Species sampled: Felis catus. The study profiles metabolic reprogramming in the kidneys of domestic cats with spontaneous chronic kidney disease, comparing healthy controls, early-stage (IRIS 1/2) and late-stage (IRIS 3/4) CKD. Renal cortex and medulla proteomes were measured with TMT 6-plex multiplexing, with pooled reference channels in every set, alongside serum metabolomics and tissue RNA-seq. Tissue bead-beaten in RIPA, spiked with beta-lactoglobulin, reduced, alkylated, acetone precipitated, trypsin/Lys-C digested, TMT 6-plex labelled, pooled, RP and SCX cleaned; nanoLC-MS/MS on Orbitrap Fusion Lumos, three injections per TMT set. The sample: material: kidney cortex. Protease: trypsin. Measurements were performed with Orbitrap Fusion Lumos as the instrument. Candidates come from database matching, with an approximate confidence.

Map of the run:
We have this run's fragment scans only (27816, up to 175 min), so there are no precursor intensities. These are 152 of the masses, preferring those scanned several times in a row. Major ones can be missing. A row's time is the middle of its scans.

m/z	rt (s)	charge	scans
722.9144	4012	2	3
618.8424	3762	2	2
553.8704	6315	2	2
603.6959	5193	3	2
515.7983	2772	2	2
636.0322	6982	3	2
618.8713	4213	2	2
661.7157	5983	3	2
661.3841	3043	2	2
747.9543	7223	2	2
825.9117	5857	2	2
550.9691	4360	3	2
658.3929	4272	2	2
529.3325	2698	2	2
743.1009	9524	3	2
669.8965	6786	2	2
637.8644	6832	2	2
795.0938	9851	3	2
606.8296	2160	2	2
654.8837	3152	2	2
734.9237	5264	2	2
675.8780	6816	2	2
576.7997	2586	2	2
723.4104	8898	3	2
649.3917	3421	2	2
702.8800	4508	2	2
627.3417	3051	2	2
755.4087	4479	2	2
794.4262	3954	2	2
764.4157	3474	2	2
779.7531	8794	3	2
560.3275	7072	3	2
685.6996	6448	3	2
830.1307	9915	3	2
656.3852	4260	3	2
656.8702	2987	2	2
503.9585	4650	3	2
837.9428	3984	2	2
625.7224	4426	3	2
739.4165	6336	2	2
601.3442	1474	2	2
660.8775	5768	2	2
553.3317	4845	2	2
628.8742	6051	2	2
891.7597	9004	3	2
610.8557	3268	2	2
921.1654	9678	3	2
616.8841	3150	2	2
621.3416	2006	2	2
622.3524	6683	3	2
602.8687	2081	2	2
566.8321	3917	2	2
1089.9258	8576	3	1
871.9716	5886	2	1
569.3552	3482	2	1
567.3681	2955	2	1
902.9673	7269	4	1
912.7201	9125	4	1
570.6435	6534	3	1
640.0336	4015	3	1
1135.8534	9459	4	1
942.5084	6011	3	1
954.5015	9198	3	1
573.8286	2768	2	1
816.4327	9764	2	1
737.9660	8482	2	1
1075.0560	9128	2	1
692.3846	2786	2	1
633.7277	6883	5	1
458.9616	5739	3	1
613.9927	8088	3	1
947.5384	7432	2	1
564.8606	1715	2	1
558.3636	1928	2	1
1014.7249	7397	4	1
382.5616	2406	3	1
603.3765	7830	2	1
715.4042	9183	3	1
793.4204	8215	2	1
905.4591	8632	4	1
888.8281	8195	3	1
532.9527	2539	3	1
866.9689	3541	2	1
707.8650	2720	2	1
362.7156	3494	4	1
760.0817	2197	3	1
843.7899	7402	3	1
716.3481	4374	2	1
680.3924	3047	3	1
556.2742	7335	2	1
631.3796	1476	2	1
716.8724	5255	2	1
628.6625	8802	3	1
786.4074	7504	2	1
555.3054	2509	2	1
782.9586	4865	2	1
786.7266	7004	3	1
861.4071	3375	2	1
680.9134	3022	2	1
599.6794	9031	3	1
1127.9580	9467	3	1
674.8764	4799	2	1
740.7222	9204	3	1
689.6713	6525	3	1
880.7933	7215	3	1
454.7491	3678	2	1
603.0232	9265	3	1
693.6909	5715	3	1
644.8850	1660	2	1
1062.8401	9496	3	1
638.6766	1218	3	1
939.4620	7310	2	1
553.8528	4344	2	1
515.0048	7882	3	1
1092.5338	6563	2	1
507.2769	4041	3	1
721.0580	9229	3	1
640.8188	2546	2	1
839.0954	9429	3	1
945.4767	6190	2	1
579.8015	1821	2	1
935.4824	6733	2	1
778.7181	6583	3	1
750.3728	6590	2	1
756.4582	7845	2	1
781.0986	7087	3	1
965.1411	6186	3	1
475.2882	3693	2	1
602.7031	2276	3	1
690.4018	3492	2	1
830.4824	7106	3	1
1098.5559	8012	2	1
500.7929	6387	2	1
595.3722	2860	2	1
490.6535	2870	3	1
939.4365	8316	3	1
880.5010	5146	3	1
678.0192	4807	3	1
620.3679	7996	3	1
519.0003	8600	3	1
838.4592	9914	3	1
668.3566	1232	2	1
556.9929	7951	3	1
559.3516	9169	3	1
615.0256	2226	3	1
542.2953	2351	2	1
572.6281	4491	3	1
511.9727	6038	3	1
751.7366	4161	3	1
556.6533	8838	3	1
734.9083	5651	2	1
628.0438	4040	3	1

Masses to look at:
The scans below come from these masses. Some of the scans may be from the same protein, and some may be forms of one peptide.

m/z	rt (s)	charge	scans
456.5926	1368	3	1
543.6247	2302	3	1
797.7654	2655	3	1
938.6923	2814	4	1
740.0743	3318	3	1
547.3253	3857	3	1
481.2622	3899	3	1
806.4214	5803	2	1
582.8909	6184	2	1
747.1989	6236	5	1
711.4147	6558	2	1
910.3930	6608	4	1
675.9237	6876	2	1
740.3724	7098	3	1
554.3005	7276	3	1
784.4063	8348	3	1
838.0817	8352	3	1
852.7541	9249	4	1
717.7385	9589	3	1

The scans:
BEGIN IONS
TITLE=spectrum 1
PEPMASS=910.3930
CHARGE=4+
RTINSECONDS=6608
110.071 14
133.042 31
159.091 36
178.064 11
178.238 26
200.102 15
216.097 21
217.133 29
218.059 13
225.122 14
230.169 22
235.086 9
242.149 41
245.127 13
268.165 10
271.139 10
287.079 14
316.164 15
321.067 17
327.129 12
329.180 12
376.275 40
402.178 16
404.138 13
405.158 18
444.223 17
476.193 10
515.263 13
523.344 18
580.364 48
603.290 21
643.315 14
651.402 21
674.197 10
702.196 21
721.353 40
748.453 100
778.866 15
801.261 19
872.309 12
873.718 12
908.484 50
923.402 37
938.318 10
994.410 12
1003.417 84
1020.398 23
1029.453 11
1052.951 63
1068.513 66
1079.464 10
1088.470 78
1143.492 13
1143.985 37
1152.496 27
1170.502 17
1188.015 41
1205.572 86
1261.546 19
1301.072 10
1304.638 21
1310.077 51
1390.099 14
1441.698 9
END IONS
Ions assigned: no assignments
Peptide: no reliable match

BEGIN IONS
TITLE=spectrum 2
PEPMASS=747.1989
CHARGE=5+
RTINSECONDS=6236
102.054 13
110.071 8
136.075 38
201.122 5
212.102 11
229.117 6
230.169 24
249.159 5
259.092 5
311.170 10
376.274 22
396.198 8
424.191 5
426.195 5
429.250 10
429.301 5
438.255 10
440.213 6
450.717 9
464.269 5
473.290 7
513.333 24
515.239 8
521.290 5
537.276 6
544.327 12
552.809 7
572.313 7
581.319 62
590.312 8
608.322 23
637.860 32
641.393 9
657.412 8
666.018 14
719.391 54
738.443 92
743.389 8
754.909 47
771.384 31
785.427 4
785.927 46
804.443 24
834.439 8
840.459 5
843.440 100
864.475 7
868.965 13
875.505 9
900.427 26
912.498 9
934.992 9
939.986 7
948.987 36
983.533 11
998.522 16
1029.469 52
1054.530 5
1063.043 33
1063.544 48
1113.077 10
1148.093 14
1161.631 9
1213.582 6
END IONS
Ions assigned:
y1 +K(tmt) 376.274
y2 +H 513.333
y3 +Q 641.393
y4 +P 738.443
y5 +H 875.505
y5^2 438.255
y7^2 +TQ 552.809
y8 +G 1161.631
y8^2 581.319
y9^2 +I 637.860
y10^2 +Y 719.391
y11^2 +A 754.909
y12^2 +V 804.443
y13^2 +E 868.965
y18^3 840.459
b2 +(tmt)-AY 464.269
b3 +G 521.290
b4 +S 608.322
b5 +Y 771.384
b6 +E 900.427
b7 +E 1029.469
b9 +LA 1213.582
b10^2 +K(tmt) 785.927
b11^2 +D 843.440
b13^2 +PN 948.987
b14^2 +V 998.522
b15^2 +E 1063.043
b17^2 +VA 1148.093
y8-18^2 572.313
b4-18 590.312
b11-18^2 834.439
b13-18^2 939.986
b15-17^2 1054.530
a5 743.389
internal-VE-28 201.122
internal-PN 212.102
internal-VE 229.117
internal-EE 259.092
internal-PNV 311.170
internal-GTQH 424.191
internal-DPNV 426.195
internal-AK(tmt) 429.301
internal-PNVE 440.213
internal-K(tmt)D 473.290
internal-AK(tmt)D 544.327
internal-LAK(tmt)D 657.412
immonium E 102.054
immonium H 110.071
immonium Y 136.075
cleaved tag 230.169
b15^2 iso1 1063.544
Peptide: (tmt)-AYGSYEELAK(tmt)DPNVEVAYIGTQHPQHK(tmt)
Probability correct: 99%
Alternative assignments: none close
Source protein: Trans-1,2-dihydrobenzene-1,2-diol dehydrogenase (BAX, A0ABI7Y8B6)

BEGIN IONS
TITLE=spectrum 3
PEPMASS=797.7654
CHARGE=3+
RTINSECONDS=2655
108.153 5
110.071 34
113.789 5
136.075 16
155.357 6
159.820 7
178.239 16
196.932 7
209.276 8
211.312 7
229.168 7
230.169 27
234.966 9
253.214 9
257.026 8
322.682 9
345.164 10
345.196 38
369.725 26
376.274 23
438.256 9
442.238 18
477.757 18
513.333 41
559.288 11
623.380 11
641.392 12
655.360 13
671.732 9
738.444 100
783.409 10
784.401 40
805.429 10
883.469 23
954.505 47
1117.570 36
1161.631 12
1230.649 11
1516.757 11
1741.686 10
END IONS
Against scan 2, this peptide measures about 1340.68 Da lighter. Shared peaks include scan 2's y1, y2, y3, y4, y5^2 and y8.
Ions assigned:
y1 +K(tmt) 376.274
y2 +H 513.333
y3 +Q 641.392
y4 +P 738.444
y4^2 369.725
y5^2 +H 438.256
y8 +GTQ 1161.631
b1 +(tmt)-D 345.196
b4 +PNV 655.360
b5 +E 784.401
b6 +V 883.469
b7 +A 954.505
b8 +Y 1117.570
b9 +I 1230.649
y3-18 623.380
immonium H 110.071
immonium Y 136.075
cleaved tag 230.169
Peptide: (tmt)-DPNVEVAYIGTQHPQHK(tmt)
Probability correct: 99%
Alternative assignments: none close
Source protein: Trans-1,2-dihydrobenzene-1,2-diol dehydrogenase (BAX, A0ABI7Y8B6)

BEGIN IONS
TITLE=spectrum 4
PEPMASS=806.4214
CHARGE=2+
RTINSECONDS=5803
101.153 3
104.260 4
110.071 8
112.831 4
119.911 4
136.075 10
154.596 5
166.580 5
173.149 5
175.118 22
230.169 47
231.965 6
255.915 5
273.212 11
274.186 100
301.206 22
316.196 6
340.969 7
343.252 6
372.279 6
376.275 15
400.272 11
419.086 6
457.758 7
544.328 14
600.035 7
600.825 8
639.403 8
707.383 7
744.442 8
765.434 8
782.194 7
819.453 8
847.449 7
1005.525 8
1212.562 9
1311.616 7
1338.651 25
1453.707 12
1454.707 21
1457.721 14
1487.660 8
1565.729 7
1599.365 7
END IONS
Ions assigned:
y1 +R 175.118
y2 +V 274.186
y11 1212.562
b1 +(tmt)-A 301.206
b2 +V 400.272
b4 +GS 544.328
b6 +IS 744.442
b8 +C(cam)T 1005.525
b11 +AFD 1338.651
b5-18 639.403
a1 273.212
a2 372.279
cleaved tag 230.169
Peptide: (tmt)-AVGSISC(cam)TAFDVR
Probability correct: 99%
Alternative assignments: none close
Source protein: Clustered mitochondria protein homolog (CLUH, A0ABI8AGX8)

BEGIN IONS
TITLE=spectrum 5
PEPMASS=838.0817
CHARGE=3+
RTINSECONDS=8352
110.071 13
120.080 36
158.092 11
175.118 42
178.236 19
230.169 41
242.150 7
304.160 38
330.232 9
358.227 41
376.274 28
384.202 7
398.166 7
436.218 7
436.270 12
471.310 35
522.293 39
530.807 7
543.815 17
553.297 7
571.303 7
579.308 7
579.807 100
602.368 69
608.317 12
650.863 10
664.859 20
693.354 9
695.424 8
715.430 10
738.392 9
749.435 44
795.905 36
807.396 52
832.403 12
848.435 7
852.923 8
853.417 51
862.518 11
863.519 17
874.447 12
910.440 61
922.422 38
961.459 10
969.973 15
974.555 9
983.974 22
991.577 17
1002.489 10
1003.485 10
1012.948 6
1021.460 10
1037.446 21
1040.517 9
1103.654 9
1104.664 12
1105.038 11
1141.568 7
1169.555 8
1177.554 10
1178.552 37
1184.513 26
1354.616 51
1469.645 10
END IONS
Ions assigned:
y1 +R 175.118
y2 +E 304.160
y5 +FIE 693.354
y6 +N 807.396
y7 +D 922.422
y8 +D 1037.446
y9 +F 1184.513
y11 +GI 1354.616
y12 +D 1469.645
y17^2 1021.460
b1 +(tmt)-Q 358.227
b2 +L 471.310
b4 +PF 715.430
b5^2 +R 436.270
b7^2 +GD 522.293
b8^2 +D 579.807
b9^2 +G 608.317
b10^2 +I 664.859
b11^2 +F 738.392
b12^2 +D 795.905
b13^2 +D 853.417
b14^2 +N 910.440
b15^2 +F 983.974
b16^2 +I 1040.517
b17^2 +E 1105.038
b18^2 +E 1169.555
y1-17 158.092
y17-17^2 1012.948
b8-17 1141.568
a1 330.232
prec-17^3 832.403
immonium F 120.080
cleaved tag 230.169
Peptide: (tmt)-QLPFRGDDGIFDDNFIEER
Probability correct: 99%
Alternative assignments: none close
Source protein: Sorting nexin-3 (SNX3, A0ABI7VVL2)

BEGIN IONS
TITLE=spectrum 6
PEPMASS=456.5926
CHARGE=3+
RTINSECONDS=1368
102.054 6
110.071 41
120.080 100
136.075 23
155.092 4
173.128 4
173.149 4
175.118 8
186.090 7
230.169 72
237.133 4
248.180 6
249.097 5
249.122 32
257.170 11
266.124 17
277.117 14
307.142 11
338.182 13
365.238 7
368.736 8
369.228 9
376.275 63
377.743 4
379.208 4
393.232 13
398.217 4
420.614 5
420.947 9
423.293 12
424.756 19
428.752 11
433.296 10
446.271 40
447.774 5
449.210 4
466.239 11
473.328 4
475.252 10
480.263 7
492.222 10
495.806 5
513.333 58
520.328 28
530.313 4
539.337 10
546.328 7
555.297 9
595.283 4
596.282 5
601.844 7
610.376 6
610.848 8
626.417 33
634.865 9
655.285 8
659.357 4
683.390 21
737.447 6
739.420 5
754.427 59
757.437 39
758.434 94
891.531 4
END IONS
Ions assigned:
y1 +K(tmt) 376.275
y2 +H 513.333
y2^2 257.170
y3 +I 626.417
y4^2 +Q 377.743
y5 +H 891.531
y5^2 446.271
y6^2 +V 495.806
y7^2 +T 546.328
y8^2 +E 610.848
b2 +FE 277.117
y4-17 737.447
y4-17^2 369.228
y8-18^2 601.844
b5-18 596.282
a2 249.122
internal-VH 237.133
internal-HQ 266.124
internal-TVH 338.182
internal-HQI 379.208
internal-TVHQ 466.239
immonium E 102.054
immonium H 110.071
immonium F 120.080
cleaved tag 230.169
Peptide: FETVHQIHK(tmt)
Probability correct: 99%
Alternative assignments: none close
Source protein: 55 kDa erythrocyte membrane protein (MPP1, A0ABI7VTB0)

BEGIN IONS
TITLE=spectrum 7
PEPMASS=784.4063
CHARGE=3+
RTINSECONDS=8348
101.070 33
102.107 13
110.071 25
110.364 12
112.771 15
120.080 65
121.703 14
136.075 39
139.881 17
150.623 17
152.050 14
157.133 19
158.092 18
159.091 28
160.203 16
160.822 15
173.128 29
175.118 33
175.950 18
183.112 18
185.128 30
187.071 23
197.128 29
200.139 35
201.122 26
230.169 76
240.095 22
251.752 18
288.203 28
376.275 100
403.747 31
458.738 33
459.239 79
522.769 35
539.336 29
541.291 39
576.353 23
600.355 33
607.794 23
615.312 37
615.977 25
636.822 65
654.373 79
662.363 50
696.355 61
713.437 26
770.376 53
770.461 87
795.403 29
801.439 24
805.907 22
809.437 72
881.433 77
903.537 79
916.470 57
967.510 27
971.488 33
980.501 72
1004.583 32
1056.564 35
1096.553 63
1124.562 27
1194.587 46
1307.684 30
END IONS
Ions assigned:
y1 +R 175.118
y7 881.433
y8 +V 980.501
y10 +DV 1194.587
y11 +L 1307.684
b3 +(tmt)-HSS 541.291
b4 +I 654.373
b5 +F 801.439
b6 +D 916.470
b6^2 458.738
b7^2 +Q 522.769
b9^2 +LD 636.822
y1-17 158.092
immonium Q 101.070
immonium H 110.071
immonium F 120.080
immonium Y 136.075
cleaved tag 230.169
Peptide: (tmt)-HSSIFDQLDVVSYEEVVR
Probability correct: 99%
Alternative assignments: none close
Source protein: 55 kDa erythrocyte membrane protein (MPP1, A0ABI7VTB0)

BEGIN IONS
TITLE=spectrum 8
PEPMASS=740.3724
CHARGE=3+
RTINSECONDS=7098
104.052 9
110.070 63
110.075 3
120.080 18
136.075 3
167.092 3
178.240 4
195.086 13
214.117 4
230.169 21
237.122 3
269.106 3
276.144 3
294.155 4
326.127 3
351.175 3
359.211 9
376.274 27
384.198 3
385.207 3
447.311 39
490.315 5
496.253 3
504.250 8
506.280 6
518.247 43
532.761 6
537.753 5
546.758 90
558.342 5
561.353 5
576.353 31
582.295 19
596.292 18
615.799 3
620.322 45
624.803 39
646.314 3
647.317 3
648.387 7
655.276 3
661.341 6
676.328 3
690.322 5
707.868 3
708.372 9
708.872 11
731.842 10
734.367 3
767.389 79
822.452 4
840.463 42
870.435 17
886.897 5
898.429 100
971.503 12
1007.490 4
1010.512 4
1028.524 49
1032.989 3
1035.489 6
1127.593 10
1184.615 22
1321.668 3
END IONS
Ions assigned:
y1 +K(tmt) 376.274
y2 +A 447.311
y3 +E 576.353
y5 +TY 840.463
y6 +M 971.503
y7 +G 1028.524
y8 +V 1127.593
y9 +G 1184.615
y10 +H 1321.668
y10^2 661.341
b1 +(tmt)-E 359.211
b2 +F 506.280
b3 +N 620.322
b4 +F 767.389
b5 +M 898.429
b6 +H 1035.489
b6^2 518.247
b7^2 +G 546.758
b8^2 +V 596.292
b9^2 +G 624.803
b10^2 +M 690.322
b13^2 +TYE 886.897
y3-18 558.342
y5-18 822.452
y7-18 1010.512
b7-18^2 537.753
b9-18^2 615.799
b11-18^2 731.842
a5 870.435
a6 1007.490
prec-18^3 734.367
internal-HG-28 167.092
internal-HG 195.086
internal-GVG 214.117
internal-MH 269.106
internal-HGV 294.155
internal-MHG 326.127
internal-HGVG 351.175
immonium M 104.052
immonium H 110.070
immonium F 120.080
immonium Y 136.075
cleaved tag 230.169
Peptide: (tmt)-EFNFMHGVGMTYEAK(tmt)
Probability correct: 99%
Alternative assignments: none close
Source protein: Trans-1,2-dihydrobenzene-1,2-diol dehydrogenase (BAX, A0ABI7Y8B6)

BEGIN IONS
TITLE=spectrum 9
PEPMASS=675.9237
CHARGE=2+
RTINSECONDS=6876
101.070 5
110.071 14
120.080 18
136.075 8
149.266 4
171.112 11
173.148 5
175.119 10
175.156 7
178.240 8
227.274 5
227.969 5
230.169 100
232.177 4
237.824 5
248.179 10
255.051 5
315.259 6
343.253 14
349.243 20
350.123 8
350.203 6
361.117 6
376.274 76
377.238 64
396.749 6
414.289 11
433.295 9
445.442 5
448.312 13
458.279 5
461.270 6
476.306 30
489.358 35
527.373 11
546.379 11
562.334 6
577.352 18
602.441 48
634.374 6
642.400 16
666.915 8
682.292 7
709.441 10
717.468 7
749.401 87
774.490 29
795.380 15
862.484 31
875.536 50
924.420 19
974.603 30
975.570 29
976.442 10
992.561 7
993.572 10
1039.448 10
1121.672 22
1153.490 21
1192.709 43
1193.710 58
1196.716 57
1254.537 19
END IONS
Ions assigned:
y1 +K(tmt) 376.274
y2 +I 489.358
y3 +I 602.441
y4 +D 717.468
y5 +G 774.490
y6 +T 875.536
y7 +V 974.603
b1 +(tmt)-F 377.238
b2 +V 476.306
b3 +T 577.352
b4 +G 634.374
b5 +D 749.401
b6 +I 862.484
b7 +I 975.570
a1 349.243
a2 448.312
prec-18^2 666.915
immonium F 120.080
cleaved tag 230.169
Peptide: (tmt)-FVTGDIIK(tmt)
Probability correct: 99%
Alternative assignments: none close
Source protein: 55 kDa erythrocyte membrane protein (MPP1, A0ABI7VTB0)

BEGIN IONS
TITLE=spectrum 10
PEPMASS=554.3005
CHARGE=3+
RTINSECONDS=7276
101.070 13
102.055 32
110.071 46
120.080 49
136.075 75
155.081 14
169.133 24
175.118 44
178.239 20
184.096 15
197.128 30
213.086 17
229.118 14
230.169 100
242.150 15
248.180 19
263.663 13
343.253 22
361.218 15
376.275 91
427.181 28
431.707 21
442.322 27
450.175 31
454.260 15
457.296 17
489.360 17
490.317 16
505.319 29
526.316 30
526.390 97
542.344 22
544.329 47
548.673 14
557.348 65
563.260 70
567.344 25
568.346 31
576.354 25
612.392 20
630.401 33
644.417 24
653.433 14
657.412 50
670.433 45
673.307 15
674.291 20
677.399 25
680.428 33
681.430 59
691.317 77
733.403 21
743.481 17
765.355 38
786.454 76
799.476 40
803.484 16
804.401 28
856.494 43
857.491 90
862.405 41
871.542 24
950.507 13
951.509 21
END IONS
Ions assigned:
y1 +R 175.118
y3 +C(cam)D 450.175
y4 +L 563.260
y5 +Q 691.317
y6 +I 804.401
b2 +(tmt)-NL 457.296
b3 +S 544.329
b4 +L 657.412
b5 +E 786.454
b6 +A 857.491
y5-18 673.307
y5-17 674.291
b3-18 526.316
immonium Q 101.070
immonium E 102.055
cleaved tag 230.169
Peptide: (tmt)-NLSLEAIQLC(cam)DR
Probability correct: 99%
Alternative assignments: none close
Source protein: Fibronectin type-III domain-containing protein (PHYHIPL, A0ABI7XZC2)

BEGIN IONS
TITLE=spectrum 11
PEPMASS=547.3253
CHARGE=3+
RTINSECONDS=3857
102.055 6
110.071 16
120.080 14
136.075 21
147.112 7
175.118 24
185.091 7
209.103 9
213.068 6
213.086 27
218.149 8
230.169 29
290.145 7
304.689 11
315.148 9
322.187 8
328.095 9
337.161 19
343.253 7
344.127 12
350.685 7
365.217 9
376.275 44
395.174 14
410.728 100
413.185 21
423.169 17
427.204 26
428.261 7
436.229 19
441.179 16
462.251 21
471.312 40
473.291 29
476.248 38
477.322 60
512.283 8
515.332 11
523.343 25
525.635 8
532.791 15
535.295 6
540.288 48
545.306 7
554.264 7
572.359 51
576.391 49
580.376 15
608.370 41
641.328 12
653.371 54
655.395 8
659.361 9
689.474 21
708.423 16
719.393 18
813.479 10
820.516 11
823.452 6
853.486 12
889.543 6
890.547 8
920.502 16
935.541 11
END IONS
Ions assigned:
y1 +K(tmt) 376.275
y2 +T 477.322
y3 +V 576.391
y4 +L 689.474
y5 +M 820.516
y6 +D 935.541
b1 +(tmt)-L 343.253
b2 +Q 471.312
b3 +H 608.370
b3^2 304.689
b5^2 +PD 410.728
b6^2 +M 476.248
b7^2 +L 532.791
a3 580.376
internal-PDM 344.127
immonium H 110.071
cleaved tag 230.169
Peptide: (tmt)-LQHPDMLVTK(tmt)
Probability correct: 99%
Alternative assignments: none close
Source protein: FERM domain-containing protein (EPB41L1, A0ABI7ZQX0)

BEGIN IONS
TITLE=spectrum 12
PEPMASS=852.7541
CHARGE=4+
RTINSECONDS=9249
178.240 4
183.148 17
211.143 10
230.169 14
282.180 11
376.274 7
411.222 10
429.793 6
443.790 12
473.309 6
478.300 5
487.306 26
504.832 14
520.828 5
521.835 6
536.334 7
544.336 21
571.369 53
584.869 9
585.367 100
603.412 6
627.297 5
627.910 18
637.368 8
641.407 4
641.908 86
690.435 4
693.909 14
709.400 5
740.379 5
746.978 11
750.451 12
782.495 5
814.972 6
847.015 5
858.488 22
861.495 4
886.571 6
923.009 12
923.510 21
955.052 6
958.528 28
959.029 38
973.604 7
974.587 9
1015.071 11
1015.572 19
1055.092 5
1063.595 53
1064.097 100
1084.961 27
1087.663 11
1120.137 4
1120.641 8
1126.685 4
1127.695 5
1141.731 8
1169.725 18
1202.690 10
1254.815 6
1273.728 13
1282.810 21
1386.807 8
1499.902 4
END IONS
Ions assigned:
y1 +K(tmt) 376.274
y3 +AR 603.412
y5 +EE 861.495
y6 +L 974.587
y7 +I 1087.663
y7^2 544.336
y8 +D 1202.690
y9 +A 1273.728
y9^2 637.368
y10 +L 1386.807
y10^2 693.909
y11 +L 1499.902
y11^2 750.451
y12^2 +E 814.972
y13^2 +S 858.488
y14^2 +E 923.009
y15^2 +A 958.528
y16^2 +L 1015.071
y17^2 +P 1063.595
y17^3 709.400
y18^2 +I 1120.137
b4 886.571
b4^2 443.790
b5 +S 973.604
b5^2 487.306
b7 +PV 1169.725
b7^2 585.367
b8 +I 1282.810
b8^2 641.908
b9^2 +P 690.435
b10^2 +L 746.978
b11^2 +A 782.495
b12^2 +E 847.015
b14^2 +SE 955.052
b5-18^2 478.300
a7 1141.731
a8 1254.815
internal-IP-28 183.148
internal-IP 211.143
internal-PLA 282.180
internal-PLAE 411.222
internal-PLAESE 627.297
cleaved tag 230.169
y14^2 iso1 923.510
y15^2 iso1 959.029
y16^2 iso1 1015.572
y17^2 iso1 1064.097
y18^2 iso1 1120.641
Peptide: (tmt)-GLK(tmt)ESPVIPLAESELLADILEEARK(tmt)
Probability correct: 99%
Alternative assignments: none close
Source protein: Trans-1,2-dihydrobenzene-1,2-diol dehydrogenase (BAX, A0ABI7Y8B6)

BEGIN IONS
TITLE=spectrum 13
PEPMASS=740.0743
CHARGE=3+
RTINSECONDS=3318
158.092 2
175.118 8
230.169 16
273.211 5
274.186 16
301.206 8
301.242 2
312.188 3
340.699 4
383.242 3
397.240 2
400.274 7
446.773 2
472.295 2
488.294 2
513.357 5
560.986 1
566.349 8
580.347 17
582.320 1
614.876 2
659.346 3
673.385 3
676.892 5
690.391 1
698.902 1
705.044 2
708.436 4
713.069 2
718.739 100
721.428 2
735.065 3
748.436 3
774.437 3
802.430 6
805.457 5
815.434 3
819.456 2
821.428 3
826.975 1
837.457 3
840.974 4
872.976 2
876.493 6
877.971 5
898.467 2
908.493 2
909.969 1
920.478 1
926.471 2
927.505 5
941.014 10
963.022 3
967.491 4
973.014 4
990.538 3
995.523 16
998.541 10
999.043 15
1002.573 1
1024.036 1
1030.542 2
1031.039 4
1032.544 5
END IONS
Ions assigned:
y1 +R 175.118
y2 +V 274.186
y6 659.346
y8 +GV 815.434
y14^2 909.969
b1 +(tmt)-A 301.206
b2 +V 400.274
b3 +L 513.357
b4 +C(cam) 673.385
b5 +E 802.430
b6^2 +K(tmt) 580.347
b11^2 837.457
b12^2 +A 872.976
b13^2 +A 908.493
b14^2 +E 973.014
y1-17 158.092
y9-64 898.467
y10-64 995.523
y14-64^2 877.971
a1 273.211
a5 774.437
prec-64^3 718.739
cleaved tag 230.169
Peptide: (tmt)-AVLC(cam)EK(tmt)PM(ox)GVNAAEVR
Probability correct: 99%
Alternative assignments: none close
Source protein: Trans-1,2-dihydrobenzene-1,2-diol dehydrogenase (BAX, A0ABI7Y8B6)

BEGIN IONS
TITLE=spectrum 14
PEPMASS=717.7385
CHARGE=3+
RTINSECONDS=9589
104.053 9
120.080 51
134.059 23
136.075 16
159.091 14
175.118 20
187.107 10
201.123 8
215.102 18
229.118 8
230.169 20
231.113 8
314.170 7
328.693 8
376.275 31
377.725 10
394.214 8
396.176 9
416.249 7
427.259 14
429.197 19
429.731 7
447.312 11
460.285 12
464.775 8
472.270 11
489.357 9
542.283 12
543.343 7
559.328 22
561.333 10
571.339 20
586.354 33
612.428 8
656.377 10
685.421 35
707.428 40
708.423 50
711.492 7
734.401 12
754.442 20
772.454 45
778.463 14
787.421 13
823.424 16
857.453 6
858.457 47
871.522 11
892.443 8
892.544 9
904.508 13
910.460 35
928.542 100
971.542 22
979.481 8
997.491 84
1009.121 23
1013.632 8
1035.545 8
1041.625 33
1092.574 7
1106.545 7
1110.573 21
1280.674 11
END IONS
Ions assigned:
y1 +R 175.118
y4 +TAL 460.285
y5 +T 561.333
y7 +DF 823.424
y8 +S 910.460
y9 +S 997.491
y10 +I 1110.573
y12 +GL 1280.674
b1 +(tmt)-W 416.249
b3 +GI 586.354
b4 +V 685.421
b5 +S 772.454
b6 +V 871.522
b7 +G 928.542
b8 +L 1041.625
y8-18 892.443
y9-18 979.481
y10-18 1092.574
b5-18 754.442
a8 1013.632
internal-VS 187.107
internal-IS 201.123
immonium F 120.080
immonium W 159.091
cleaved tag 230.169
Peptide: (tmt)-WGIVSVGLISSDFTTALR
Probability correct: 99%
Alternative assignments: none close
Source protein: Trans-1,2-dihydrobenzene-1,2-diol dehydrogenase (BAX, A0ABI7Y8B6)

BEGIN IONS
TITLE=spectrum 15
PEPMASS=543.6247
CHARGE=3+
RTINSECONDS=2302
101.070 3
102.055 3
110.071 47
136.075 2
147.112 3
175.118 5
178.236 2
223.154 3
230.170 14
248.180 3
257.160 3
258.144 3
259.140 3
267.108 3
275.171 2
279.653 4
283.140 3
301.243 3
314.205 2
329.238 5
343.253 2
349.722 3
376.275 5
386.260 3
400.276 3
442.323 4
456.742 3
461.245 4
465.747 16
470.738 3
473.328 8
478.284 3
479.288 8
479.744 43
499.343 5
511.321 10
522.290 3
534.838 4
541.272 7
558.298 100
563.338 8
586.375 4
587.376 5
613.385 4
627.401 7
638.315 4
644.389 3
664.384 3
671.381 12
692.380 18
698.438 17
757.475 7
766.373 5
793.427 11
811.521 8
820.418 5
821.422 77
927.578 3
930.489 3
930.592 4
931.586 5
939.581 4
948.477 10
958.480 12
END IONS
Ions assigned:
y1 +R 175.118
y4 +GQT 461.245
y5 +P 558.298
y5^2 279.653
y6 +I 671.381
b1 +(tmt)-L 343.253
b2 +G 400.276
b3 +Y 563.338
b4 +E 692.380
b5 +E 821.422
b6 +H 958.480
b6^2 479.744
y2-17 259.140
y5-17 541.272
b6-18^2 470.738
a4 664.384
a5 793.427
a6 930.489
internal-EH 267.108
internal-PGQ 283.140
immonium Q 101.070
immonium E 102.055
immonium H 110.071
immonium Y 136.075
cleaved tag 230.170
Peptide: (tmt)-LGYEEHIPGQTR
Probability correct: 99%
Alternative assignments: none close
Source protein: Clustered mitochondria protein homolog (CLUH, A0ABI8AGX8)

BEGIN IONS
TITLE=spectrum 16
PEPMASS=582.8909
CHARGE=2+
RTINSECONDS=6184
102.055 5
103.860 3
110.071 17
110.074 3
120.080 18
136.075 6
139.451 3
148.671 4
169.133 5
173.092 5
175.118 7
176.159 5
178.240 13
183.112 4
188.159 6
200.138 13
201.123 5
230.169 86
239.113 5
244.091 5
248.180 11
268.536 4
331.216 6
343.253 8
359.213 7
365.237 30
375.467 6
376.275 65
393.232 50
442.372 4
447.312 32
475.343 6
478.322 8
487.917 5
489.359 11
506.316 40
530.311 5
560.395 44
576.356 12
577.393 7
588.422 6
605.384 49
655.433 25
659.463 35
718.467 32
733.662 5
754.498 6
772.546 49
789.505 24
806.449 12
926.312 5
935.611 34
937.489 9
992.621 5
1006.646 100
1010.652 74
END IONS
Ions assigned: no assignments
Peptide: unknown

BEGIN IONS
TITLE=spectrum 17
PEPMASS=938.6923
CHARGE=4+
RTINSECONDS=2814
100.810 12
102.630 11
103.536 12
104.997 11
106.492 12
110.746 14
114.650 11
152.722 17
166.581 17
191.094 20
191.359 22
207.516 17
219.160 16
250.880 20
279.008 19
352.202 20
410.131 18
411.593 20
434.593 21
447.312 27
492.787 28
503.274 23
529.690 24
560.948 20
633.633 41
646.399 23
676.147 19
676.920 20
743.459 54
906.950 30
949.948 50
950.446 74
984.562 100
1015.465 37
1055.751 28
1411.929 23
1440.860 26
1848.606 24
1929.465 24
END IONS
Ions assigned:
y2 +AK(tmt) 447.312
y5 +PAQ 743.459
y8 +PGS 984.562
y8^2 492.787
b16^2 949.948
b16^3 633.633
b17^2 +M 1015.465
b16^2 iso1 950.446
Peptide: (tmt)-SRPEAASHQASAMTEDMYTN(deam)GC(cam)AAPGSPAQAK(tmt)
Probability correct: 60%
Alternative assignments: none close
Source protein: 55 kDa erythrocyte membrane protein (MPP1, A0ABI7VTB0), if the peptide is right

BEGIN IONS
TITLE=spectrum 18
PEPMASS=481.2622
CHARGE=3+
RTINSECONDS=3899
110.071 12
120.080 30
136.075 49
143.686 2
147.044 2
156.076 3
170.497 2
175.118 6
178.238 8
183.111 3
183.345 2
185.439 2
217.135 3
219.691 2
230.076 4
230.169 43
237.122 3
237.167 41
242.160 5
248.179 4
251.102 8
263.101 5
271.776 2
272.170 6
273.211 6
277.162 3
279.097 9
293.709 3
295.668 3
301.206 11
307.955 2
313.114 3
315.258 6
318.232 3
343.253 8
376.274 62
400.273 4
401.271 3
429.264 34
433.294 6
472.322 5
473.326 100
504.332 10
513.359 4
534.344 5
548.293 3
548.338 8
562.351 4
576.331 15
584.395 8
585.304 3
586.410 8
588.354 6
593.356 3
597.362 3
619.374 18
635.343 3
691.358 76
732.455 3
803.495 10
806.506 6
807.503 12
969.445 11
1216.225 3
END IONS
Ions assigned:
y1 +K(tmt) 376.274
y2 +P 473.326
y2^2 237.167
y3 +D 588.354
b1 +(tmt)-A 301.206
b2 +Q 429.264
b3 +F 576.331
b4 +D 691.358
b6 +YD 969.445
a1 273.211
a2 401.271
a3 548.338
internal-DY-28 251.102
internal-FD 263.101
internal-DY 279.097
immonium F 120.080
immonium Y 136.075
cleaved tag 230.169
Peptide: (tmt)-AQFDYDPK(tmt)
Probability correct: 99%
Alternative assignments: none close
Source protein: 55 kDa erythrocyte membrane protein (MPP1, A0ABI7VTB0)

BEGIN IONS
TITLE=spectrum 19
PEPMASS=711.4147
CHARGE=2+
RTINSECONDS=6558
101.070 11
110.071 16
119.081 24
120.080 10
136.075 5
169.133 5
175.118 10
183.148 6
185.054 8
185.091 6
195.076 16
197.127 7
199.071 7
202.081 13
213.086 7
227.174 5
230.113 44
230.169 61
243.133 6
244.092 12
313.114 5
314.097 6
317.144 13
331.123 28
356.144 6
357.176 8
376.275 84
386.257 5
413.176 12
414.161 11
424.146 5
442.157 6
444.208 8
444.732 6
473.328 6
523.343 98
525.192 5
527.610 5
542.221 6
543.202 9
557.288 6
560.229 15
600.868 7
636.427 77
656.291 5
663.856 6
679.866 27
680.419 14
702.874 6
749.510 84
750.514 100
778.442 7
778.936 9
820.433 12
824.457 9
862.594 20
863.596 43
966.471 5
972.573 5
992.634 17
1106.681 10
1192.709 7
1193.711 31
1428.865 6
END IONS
Ions assigned:
y1 +K(tmt) 376.275
y2 +F 523.343
y3 +L 636.427
y4 +L 749.510
y5 +I 862.594
y8 +SNE 1192.709
b2 +TQ 230.113
b3 +S 317.144
b5 +NE 560.229
b2-17 213.086
b4-18 413.176
b4-17 414.161
b5-18 542.221
b5-17 543.202
b6-17 656.291
internal-SN 202.081
internal-IL 227.174
internal-EI 243.133
internal-NE 244.092
internal-SNE-18 313.114
internal-SNE 331.123
internal-NEI 357.176
internal-SNEI 444.208
immonium Q 101.070
immonium F 120.080
cleaved tag 230.169
Peptide: TQSNEILLFK(tmt)
Probability correct: 99%
Alternative assignments: none close
Source protein: Pentraxin family member (CRP, A0ABI7XJI2)

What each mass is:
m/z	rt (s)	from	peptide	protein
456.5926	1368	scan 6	FETVHQIHK(tmt)	MPP1
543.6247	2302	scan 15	(tmt)-LGYEEHIPGQTR	CLUH
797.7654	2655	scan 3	(tmt)-DPNVEVAYIGTQHPQHK(tmt)	BAX
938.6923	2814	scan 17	(tmt)-SRPEAASHQASAMTEDMYTN(deam)GC(cam)AAPGSPAQAK(tmt) (uncertain)	MPP1, if the peptide is right
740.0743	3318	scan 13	(tmt)-AVLC(cam)EK(tmt)PM(ox)GVNAAEVR	BAX
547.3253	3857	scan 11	(tmt)-LQHPDMLVTK(tmt)	EPB41L1
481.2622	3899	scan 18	(tmt)-AQFDYDPK(tmt)	MPP1
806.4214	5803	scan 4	(tmt)-AVGSISC(cam)TAFDVR	CLUH
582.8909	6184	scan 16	not assigned	-
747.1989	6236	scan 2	(tmt)-AYGSYEELAK(tmt)DPNVEVAYIGTQHPQHK(tmt)	BAX
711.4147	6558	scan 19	TQSNEILLFK(tmt)	CRP
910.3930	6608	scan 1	not assigned	-
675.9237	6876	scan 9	(tmt)-FVTGDIIK(tmt)	MPP1
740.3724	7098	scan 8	(tmt)-EFNFMHGVGMTYEAK(tmt)	BAX
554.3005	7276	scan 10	(tmt)-NLSLEAIQLC(cam)DR	PHYHIPL
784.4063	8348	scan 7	(tmt)-HSSIFDQLDVVSYEEVVR	MPP1
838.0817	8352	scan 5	(tmt)-QLPFRGDDGIFDDNFIEER	SNX3
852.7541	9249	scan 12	(tmt)-GLK(tmt)ESPVIPLAESELLADILEEARK(tmt)	BAX
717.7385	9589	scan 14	(tmt)-WGIVSVGLISSDFTTALR	BAX

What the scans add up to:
- Scans 2, 3, 8, 12, 13 and 14: 6 peptides of Trans-1,2-dihydrobenzene-1,2-diol dehydrogenase (BAX, A0ABI7Y8B6). These scans cover residues 5-22, 54-80, 92-107, 277-291 and 300-324 of its 335 residues.
- Scans 4 and 15: 2 peptides of Clustered mitochondria protein homolog (CLUH, A0ABI8AGX8). These scans cover residues 539-550 and 900-912 of its 1506 residues.
- Scans 6, 7, 9 and 18: 4 peptides of 55 kDa erythrocyte membrane protein (MPP1, A0ABI7VTB0). These scans cover residues 165-172, 186-193, 259-276 and 363-371 of its 466 residues. Scan 17 may belong here too.